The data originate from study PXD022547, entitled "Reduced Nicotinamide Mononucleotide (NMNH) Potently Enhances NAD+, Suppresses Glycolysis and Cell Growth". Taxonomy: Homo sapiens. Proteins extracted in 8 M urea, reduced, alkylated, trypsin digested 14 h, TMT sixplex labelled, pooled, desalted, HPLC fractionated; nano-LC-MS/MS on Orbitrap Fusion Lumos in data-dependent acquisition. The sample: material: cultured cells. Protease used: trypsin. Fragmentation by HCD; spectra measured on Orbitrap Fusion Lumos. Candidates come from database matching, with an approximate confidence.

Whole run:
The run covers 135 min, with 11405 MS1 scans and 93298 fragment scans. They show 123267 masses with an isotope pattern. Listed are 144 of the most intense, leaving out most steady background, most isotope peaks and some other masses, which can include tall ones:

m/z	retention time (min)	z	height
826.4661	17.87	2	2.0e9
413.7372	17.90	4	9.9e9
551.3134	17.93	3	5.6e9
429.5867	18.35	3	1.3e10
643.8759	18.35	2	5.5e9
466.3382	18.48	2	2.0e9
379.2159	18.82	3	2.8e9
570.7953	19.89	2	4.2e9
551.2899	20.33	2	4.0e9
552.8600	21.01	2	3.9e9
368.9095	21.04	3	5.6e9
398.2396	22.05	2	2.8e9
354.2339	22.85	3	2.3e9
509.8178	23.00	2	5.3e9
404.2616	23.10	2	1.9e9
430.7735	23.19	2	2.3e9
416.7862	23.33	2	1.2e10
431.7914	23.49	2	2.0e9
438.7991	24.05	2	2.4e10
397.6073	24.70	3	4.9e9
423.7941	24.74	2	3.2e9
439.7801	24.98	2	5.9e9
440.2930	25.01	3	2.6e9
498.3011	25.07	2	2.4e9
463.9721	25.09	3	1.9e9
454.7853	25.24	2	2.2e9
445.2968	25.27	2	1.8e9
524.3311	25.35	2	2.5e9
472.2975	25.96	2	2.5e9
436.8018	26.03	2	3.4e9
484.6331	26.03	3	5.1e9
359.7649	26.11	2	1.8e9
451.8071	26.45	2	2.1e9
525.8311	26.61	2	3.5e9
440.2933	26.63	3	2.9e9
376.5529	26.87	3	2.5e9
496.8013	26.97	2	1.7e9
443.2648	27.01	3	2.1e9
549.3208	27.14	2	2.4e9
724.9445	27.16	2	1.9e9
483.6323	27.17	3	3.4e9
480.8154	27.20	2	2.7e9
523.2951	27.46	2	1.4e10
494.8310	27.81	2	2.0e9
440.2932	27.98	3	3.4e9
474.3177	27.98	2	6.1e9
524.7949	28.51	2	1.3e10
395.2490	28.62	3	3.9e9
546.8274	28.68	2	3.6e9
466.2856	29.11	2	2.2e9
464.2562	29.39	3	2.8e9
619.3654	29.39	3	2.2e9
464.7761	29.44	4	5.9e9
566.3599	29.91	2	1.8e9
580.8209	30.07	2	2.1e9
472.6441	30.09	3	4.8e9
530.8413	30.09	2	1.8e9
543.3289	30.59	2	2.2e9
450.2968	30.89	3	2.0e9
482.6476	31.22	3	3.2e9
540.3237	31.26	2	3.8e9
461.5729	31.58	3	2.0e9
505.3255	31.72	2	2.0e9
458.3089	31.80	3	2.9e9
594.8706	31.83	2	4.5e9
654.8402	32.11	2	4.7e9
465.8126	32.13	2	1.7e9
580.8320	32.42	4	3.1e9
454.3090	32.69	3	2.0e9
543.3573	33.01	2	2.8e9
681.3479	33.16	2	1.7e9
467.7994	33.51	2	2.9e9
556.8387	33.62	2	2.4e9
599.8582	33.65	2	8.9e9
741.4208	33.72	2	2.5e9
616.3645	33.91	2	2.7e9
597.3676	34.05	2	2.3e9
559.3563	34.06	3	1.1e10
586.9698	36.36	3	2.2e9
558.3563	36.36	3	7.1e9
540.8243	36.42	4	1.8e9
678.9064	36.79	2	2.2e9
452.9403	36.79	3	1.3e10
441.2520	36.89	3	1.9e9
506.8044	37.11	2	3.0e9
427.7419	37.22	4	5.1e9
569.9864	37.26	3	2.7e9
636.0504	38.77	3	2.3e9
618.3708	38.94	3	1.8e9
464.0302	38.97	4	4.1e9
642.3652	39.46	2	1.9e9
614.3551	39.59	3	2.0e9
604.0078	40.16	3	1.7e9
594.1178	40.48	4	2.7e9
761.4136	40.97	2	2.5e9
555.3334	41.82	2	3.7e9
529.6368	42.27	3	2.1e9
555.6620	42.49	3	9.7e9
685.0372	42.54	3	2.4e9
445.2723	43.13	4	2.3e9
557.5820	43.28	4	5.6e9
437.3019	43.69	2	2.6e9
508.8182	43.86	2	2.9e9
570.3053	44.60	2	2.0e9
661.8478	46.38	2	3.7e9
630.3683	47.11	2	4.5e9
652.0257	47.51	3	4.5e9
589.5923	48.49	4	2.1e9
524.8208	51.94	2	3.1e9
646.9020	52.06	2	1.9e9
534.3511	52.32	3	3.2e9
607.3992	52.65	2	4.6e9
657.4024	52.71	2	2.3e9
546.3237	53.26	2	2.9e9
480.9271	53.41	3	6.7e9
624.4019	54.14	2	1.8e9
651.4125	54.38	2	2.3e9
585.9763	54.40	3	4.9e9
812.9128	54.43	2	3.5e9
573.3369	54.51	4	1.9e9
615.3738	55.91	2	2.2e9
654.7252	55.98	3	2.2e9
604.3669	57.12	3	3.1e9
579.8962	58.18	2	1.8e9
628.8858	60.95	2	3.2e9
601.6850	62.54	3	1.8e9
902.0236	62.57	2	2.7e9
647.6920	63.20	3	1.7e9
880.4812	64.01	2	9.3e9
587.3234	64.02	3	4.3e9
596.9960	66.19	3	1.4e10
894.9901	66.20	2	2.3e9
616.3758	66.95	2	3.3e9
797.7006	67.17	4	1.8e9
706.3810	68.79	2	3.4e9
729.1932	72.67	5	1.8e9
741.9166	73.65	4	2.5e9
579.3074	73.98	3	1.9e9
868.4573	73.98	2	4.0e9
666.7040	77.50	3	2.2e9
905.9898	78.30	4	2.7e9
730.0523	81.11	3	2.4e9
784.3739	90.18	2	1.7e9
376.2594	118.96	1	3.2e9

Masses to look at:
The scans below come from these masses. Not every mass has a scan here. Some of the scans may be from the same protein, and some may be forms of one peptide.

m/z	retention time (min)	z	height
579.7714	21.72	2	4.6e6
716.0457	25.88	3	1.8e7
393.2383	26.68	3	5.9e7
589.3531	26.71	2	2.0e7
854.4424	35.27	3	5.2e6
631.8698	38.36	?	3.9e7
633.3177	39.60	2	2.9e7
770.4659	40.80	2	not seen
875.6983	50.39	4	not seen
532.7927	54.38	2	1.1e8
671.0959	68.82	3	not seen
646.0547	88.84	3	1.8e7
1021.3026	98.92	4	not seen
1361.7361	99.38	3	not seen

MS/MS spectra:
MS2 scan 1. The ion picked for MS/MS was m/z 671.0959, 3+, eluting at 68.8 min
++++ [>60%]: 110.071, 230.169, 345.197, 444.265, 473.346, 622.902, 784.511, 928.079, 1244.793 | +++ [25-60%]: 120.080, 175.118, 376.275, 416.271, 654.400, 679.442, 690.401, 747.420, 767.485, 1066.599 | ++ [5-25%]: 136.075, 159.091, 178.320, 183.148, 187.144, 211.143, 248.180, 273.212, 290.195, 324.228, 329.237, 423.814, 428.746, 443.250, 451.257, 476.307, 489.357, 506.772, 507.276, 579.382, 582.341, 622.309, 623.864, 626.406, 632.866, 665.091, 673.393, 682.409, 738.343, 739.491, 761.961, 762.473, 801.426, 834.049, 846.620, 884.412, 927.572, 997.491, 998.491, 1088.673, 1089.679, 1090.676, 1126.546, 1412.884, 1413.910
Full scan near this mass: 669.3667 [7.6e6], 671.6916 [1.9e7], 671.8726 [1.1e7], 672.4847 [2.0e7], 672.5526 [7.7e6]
Ion assignments:
- y1, 376.275
- y2, 489.357
- y3, 846.620
- y3(2+), 423.814
- y4(2+), 473.346
- y7, 1244.793
- y7(2+), 622.902
- y8(2+), 679.442
- y10(2+), 784.511
- y11(2+), 834.049
- b1, 345.197
- b2, 444.265
- b4, 654.400
- b5, 767.485
- b8, 1066.599
- b10(2+), 761.961
- a2, 416.271
- a4, 626.406
- a5, 739.491
- precursor-H2O(3+), 665.091
- int(PL-CO), 183.148
- int(PL), 211.143
- int(PLL), 324.228
- cleaved tag, 230.169
Rank 1: [TMT6plex]-DVPLLPSDVK[TMT6plex]LK[TMT6plex] (prob. 0.99)
From: Helicase MOV-10 (MOV10, Q9HCE1)

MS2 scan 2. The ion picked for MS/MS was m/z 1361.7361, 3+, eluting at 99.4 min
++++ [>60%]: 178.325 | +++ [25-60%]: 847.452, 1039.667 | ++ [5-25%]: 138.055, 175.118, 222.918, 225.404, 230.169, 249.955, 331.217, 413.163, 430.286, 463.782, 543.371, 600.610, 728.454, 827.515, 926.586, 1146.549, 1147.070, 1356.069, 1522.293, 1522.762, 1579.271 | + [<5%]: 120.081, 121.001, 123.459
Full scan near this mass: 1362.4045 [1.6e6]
Ion assignments:
- y1, 175.118
- y8(2+), 463.782
- y17(2+), 847.452
- y22(2+), 1146.549
- y29(2+), 1522.293
- b1, 331.217
- b2, 430.286
- b3, 543.371
- b5, 728.454
- b6, 827.515
- b7, 926.586
- b8, 1039.667
- int(PGEE), 413.163
- cleaved tag, 230.169
Rank 1: [TMT6plex]-TVLGQVVLPGEELLLPEQEDAEGPGGAVERPLSLNAR as its M+1 isotope (prob. 0.90)
From: Exosome complex component RRP40 (EXOSC3, Q9NQT5)

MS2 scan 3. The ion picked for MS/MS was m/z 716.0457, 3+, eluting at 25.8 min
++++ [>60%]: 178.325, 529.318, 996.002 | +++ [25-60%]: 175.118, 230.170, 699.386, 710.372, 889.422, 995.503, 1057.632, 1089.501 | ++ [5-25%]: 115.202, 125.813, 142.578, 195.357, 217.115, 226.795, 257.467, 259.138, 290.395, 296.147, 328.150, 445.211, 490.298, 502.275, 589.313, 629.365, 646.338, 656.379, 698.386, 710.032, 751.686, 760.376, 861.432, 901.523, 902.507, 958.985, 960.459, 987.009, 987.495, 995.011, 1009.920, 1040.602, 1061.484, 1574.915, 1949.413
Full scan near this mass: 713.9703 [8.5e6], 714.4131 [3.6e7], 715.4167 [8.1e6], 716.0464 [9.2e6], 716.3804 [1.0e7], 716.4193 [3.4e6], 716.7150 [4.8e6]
Ion assignments:
- y1, 175.118
- y4(2+), 217.115
- y8, 1057.632
- y8(2+), 529.318
- y10(2+), 629.365
- b3, 502.275
- b4, 589.313
- b5, 646.338
- b6, 760.376
- b7, 889.422
- b8, 960.459
- b9, 1089.501
- y8-NH3, 1040.602
- a7, 861.432
- precursor-H2O(3+), 710.032
- precursor-NH3(3+), 710.372
- cleaved tag, 230.170
Rank 1: [TMT6plex]-SQGSGNEAEPLGK[TMT6plex]GNSR (prob. 0.99)
From: SPATS2-like protein (SPATS2L, Q9NUQ6)

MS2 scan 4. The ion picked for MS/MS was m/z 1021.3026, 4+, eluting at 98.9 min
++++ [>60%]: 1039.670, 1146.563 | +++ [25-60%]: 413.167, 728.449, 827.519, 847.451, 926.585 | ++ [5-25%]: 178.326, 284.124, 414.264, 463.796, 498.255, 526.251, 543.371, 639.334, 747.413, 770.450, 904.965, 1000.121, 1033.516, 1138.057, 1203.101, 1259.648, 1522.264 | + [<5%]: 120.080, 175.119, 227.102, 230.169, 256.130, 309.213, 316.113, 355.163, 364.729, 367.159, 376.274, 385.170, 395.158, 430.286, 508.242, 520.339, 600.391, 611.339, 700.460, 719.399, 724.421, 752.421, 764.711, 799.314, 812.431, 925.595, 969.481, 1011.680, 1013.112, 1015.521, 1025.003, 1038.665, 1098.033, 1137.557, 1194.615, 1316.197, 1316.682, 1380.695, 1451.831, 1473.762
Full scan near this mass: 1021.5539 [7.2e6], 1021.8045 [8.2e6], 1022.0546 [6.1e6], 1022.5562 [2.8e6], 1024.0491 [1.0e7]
Ion assignments:
- y1, 175.119
- y7, 770.450
- y15(2+), 747.413
- y17(2+), 847.451
- y18(2+), 904.965
- y19(2+), 969.481
- y20(2+), 1033.516
- y21(2+), 1098.033
- y22(2+), 1146.563
- y22(3+), 764.711
- y23(2+), 1203.101
- y24(2+), 1259.648
- y25(2+), 1316.197
- y29(2+), 1522.264
- b2, 430.286
- b3, 543.371
- b4, 600.391
- b5, 728.449
- b6, 827.519
- b7, 926.585
- b8, 1039.670
- b12, 1451.831
- y20-NH3(2+), 1025.003
- y22-H2O(2+), 1137.557
- y22-NH3(2+), 1138.057
- a8, 1011.680
- int(PE), 227.102
- int(PGE), 284.124
- int(GEE), 316.113
- int(PEQ), 355.163
- int(PGEE), 413.167
- int(PGEEL), 526.251
- int(PGEELL), 639.334
- cleaved tag, 230.169
Rank 1: [TMT6plex]-TVLGQVVLPGEELLLPEQEDAEGPGGAVERPLSLNAR (prob. 0.99)
From: Exosome complex component RRP40 (EXOSC3, Q9NQT5)

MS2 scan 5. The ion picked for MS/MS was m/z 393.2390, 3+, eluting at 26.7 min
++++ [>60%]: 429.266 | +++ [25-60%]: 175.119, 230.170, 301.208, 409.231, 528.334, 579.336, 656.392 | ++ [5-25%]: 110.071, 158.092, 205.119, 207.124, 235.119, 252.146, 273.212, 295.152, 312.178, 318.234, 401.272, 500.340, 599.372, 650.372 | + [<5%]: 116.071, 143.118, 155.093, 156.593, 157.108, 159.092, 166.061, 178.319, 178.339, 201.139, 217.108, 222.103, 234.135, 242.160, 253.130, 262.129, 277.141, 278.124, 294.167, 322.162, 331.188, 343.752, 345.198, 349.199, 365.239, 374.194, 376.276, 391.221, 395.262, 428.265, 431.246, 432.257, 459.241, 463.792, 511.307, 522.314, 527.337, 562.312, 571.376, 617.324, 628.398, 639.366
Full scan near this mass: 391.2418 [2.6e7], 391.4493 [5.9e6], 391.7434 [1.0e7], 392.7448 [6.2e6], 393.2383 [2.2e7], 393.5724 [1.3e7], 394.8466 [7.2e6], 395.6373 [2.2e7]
Ion assignments:
- y1, 175.119
- y2, 312.178
- y2(2+), 156.593
- y3, 409.231
- y3(2+), 205.119
- y4, 522.314
- y5, 579.336
- y6, 650.372
- b1, 301.208
- b2, 429.266
- b3, 528.334
- b4, 599.372
- b5, 656.392
- y1-H2O, 157.108
- y1-NH3, 158.092
- y2-H2O, 294.167
- y2-NH3, 295.152
- y3-H2O, 391.221
- y5-NH3, 562.312
- b3-NH3, 511.307
- b5-NH3, 639.366
- a1, 273.212
- a2, 401.272
- a3, 500.340
- a4, 571.376
- a5, 628.398
- int(PH-CO), 207.124
- int(PH), 235.119
- imm H, 110.071
- cleaved tag, 230.170
Rank 1: [TMT6plex]-AQVAGLPHR (prob. 0.99)
From: Intron Large complex component GCFC2 (GCFC2, P16383)

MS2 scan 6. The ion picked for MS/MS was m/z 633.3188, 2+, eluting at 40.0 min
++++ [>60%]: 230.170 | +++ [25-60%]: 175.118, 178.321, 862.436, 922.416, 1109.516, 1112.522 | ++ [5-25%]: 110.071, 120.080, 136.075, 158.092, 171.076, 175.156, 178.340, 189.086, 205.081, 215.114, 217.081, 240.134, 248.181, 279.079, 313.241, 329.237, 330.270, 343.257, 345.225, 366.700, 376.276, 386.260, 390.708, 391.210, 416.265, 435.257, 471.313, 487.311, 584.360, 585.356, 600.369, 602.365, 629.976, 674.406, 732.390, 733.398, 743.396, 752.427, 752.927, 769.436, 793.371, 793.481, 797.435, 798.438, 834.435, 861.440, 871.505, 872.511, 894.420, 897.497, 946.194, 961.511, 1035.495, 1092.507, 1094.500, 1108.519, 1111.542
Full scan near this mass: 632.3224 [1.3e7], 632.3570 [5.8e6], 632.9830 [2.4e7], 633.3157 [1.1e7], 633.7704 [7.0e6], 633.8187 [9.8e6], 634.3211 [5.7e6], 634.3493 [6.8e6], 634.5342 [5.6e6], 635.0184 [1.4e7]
Ion assignments: -
Rank 1: no peptide assigned

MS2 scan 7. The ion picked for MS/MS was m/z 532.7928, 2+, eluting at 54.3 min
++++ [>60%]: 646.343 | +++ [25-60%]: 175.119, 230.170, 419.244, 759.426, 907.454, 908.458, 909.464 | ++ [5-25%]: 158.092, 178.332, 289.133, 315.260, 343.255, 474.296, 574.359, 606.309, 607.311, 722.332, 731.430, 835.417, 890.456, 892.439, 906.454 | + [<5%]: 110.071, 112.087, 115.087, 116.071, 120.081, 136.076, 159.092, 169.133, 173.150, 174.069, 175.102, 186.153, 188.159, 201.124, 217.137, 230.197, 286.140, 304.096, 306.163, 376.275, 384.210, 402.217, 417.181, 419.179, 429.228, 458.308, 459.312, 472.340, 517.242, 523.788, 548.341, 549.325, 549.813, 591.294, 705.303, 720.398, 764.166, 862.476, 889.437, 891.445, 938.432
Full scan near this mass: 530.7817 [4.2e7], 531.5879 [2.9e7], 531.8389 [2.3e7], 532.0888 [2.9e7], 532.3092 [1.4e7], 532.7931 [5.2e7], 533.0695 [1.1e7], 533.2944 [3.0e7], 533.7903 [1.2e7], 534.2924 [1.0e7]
Ion assignments:
- y1, 175.119
- y2, 306.163
- y3, 419.244
- y5, 591.294
- y6, 722.332
- b1, 343.255
- b2, 474.296
- b4, 646.343
- b5, 759.426
- y1-NH3, 158.092
- y2-NH3, 289.133
- y3-NH3, 402.217
- y4-NH3, 517.242
- y6-NH3, 705.303
- a1, 315.260
- a5, 731.430
- precursor-H2O(2+), 523.788
- int(GDL), 286.140
- int(MGD), 304.096
- int(MGDL), 417.181
- imm R-NH3, 112.087
- cleaved tag, 230.170
Rank 1: [TMT6plex]-IMGDLMR (prob. 0.98)
From: Nuclear pore complex protein Nup85 (NUP85, Q9BW27)

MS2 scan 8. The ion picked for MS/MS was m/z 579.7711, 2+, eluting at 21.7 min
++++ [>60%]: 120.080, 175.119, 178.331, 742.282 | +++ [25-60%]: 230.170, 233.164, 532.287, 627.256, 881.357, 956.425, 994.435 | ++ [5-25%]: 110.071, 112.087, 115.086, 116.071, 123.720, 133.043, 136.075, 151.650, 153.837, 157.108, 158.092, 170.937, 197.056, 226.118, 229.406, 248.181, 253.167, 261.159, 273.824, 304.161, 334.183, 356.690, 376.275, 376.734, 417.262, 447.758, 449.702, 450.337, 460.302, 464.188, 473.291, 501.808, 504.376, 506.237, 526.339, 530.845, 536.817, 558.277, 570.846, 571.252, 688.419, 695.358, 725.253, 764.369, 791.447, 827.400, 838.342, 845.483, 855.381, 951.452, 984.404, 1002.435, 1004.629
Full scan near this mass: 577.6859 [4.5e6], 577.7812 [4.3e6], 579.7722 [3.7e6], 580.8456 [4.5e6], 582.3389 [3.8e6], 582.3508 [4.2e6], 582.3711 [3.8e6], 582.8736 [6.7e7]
Ion assignments:
- y1, 175.119
- y2, 304.161
- y3, 464.188
- y4, 627.256
- y5, 742.282
- y7(2+), 506.237
- b2, 261.159
- b3, 417.262
- b4, 532.287
- b6, 855.381
- y1-H2O, 157.108
- y1-NH3, 158.092
- y5-NH3, 725.253
- y6-NH3, 881.357
- y7-NH3, 994.435
- a2, 233.164
- precursor-NH3(2+), 571.252
- imm R-NH3, 112.087
- imm F, 120.080
- imm C(cam), 133.043
- imm Y, 136.075
Rank 1: FLRDYC[Carbamidomethyl]ER (prob. 0.99)
From: Nuclear pore complex protein Nup85 (NUP85, Q9BW27)

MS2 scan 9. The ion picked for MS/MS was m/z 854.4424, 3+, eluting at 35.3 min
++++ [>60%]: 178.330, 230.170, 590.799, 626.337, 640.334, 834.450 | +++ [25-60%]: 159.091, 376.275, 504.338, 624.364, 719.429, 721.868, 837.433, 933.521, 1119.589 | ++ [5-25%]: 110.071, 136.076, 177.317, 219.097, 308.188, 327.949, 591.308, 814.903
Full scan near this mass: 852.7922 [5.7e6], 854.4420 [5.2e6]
Ion assignments:
- y1, 376.275
- y2, 504.338
- y4, 719.429
- y5, 834.450
- y6, 933.521
- y7, 1119.589
- b3, 624.364
- b11(2+), 590.799
- b12(2+), 640.334
- b13(2+), 721.868
- b14(2+), 814.903
- y3-NH3(2+), 308.188
- imm H, 110.071
- imm Y, 136.076
- imm W, 159.091
- cleaved tag, 230.170
Rank 1: HK[TMT6plex]EPGSGSGGGVYWVDSQQK[TMT6plex] (prob. 0.90)
From: Exosome complex component RRP40 (EXOSC3, Q9NQT5)

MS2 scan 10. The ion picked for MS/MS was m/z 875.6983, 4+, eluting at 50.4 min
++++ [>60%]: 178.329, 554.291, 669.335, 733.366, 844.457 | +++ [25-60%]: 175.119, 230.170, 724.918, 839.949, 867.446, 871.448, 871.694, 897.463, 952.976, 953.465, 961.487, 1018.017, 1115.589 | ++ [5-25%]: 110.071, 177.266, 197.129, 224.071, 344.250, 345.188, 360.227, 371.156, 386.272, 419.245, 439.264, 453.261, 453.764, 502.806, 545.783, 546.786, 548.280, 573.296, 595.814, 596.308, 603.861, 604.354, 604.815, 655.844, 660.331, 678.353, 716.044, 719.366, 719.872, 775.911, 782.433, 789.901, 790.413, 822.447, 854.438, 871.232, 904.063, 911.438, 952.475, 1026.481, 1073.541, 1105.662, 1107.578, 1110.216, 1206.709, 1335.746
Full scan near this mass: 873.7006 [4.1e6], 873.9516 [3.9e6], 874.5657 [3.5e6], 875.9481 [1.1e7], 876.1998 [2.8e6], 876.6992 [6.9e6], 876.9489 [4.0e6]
Ion assignments:
- y1, 175.119
- y3, 419.245
- y4, 548.280
- y6(2+), 502.806
- y7, 1105.662
- y8, 1206.709
- y8(2+), 603.861
- y9, 1335.746
- y10(2+), 724.918
- y11(2+), 782.433
- y12(2+), 839.949
- y13(2+), 897.463
- y14(2+), 961.487
- y15(2+), 1018.017
- b1, 386.272
- b4(2+), 360.227
- b6(2+), 453.261
- b8, 1107.578
- b8(2+), 554.291
- b9(2+), 604.815
- b10(2+), 669.335
- b11(2+), 733.366
- b12(2+), 789.901
- b14(2+), 911.438
- b16(2+), 1026.481
- y14-H2O(2+), 952.475
- y14-NH3(2+), 952.976
- y16-NH3(2+), 1073.541
- b8-NH3(2+), 545.783
- b9-H2O(2+), 595.814
- b9-NH3(2+), 596.308
- b10-H2O(2+), 660.331
- precursor-NH3(4+), 871.448
- int(PV), 197.129
- imm H, 110.071
- cleaved tag, 230.170
- b6(2+) isotope, 453.764
- precursor-NH3(4+) isotope, 871.694
Rank 1: [TMT6plex]-RPVHGESDTEQLQDDDIETTK[TMT6plex]VEMLR (prob. 0.99)
From: Nuclear pore complex protein Nup85 (NUP85, Q9BW27)

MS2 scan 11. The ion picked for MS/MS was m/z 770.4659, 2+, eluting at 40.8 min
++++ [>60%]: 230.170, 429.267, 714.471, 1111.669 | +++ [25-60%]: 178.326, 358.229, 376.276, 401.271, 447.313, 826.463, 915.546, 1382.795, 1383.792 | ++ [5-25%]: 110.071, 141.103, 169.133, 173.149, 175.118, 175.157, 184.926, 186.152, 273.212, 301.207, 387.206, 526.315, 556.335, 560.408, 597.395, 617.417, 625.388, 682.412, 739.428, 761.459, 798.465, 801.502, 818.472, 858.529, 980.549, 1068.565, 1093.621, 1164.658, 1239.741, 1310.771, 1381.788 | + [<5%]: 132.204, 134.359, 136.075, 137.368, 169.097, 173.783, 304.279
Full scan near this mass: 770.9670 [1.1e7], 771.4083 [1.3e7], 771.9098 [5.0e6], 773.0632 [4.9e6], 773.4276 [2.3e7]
Ion assignments:
- y1, 376.276
- y2, 447.313
- y4, 617.417
- y5, 714.471
- y6, 801.502
- y7, 858.529
- y8, 915.546
- y10, 1111.669
- y10(2+), 556.335
- y12, 1239.741
- b1, 301.207
- b2, 358.229
- b3, 429.267
- b4, 526.315
- b5, 625.388
- b6, 682.412
- b7, 739.428
- b8, 826.463
- b10, 980.549
- b11, 1093.621
- b12, 1164.658
- a1, 273.212
- a3, 401.271
- a5, 597.395
- a8, 798.465
- precursor-H2O(2+), 761.459
- int(AP-CO), 141.103
- int(AP), 169.097
- cleaved tag, 230.170
Rank 1: [TMT6plex]-AGAPVGGSPGLAK[TMT6plex] (prob. 0.99)
From: Helicase SRCAP (SRCAP, Q6ZRS2)

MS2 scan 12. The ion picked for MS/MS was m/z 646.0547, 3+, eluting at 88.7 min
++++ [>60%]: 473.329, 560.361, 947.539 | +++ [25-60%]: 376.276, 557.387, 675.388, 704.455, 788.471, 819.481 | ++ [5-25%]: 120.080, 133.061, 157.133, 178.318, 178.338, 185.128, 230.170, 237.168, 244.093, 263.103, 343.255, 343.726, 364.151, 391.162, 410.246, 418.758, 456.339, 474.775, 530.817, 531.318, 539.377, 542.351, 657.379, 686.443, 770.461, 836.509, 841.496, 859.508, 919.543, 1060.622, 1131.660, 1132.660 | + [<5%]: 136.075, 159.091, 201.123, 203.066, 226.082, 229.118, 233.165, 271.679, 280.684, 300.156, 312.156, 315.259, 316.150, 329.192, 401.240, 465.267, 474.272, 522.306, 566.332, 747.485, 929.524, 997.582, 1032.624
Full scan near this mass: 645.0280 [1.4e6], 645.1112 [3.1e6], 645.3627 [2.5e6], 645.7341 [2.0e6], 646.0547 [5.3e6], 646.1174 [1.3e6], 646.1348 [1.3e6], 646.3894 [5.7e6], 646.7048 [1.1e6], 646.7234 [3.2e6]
Ion assignments: -
Rank 1: unassigned

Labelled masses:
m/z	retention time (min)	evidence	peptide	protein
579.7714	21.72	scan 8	FLRDYC[Carbamidomethyl]ER	NUP85
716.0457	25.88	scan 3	[TMT6plex]-SQGSGNEAEPLGK[TMT6plex]GNSR	SPATS2L
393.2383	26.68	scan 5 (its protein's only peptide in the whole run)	[TMT6plex]-AQVAGLPHR	GCFC2 (rests on one peptide)
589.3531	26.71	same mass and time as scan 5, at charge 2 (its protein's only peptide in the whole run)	[TMT6plex]-AQVAGLPHR	GCFC2 (rests on one peptide)
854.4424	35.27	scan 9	HK[TMT6plex]EPGSGSGGGVYWVDSQQK[TMT6plex]	EXOSC3
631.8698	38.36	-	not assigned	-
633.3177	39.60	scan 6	not assigned	-
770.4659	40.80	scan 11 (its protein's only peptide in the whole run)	[TMT6plex]-AGAPVGGSPGLAK[TMT6plex]	SRCAP (rests on one peptide)
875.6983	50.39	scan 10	[TMT6plex]-RPVHGESDTEQLQDDDIETTK[TMT6plex]VEMLR	NUP85
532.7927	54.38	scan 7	[TMT6plex]-IMGDLMR	NUP85
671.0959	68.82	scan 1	[TMT6plex]-DVPLLPSDVK[TMT6plex]LK[TMT6plex]	MOV10
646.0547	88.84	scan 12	not assigned	-
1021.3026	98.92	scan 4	[TMT6plex]-TVLGQVVLPGEELLLPEQEDAEGPGGAVERPLSLNAR	EXOSC3
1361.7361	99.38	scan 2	[TMT6plex]-TVLGQVVLPGEELLLPEQEDAEGPGGAVERPLSLNAR as its M+1 isotope	EXOSC3

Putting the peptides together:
- Scans 2, 4 and 9: 2 peptides of Exosome complex component RRP40 (EXOSC3, Q9NQT5). These scans cover residues 22-58 and 88-107 of its 275 residues.
- Scans 7, 8 and 10: 3 peptides of Nuclear pore complex protein Nup85 (NUP85, Q9BW27). These scans cover residues 232-238, 506-513 and 611-636 of its 656 residues.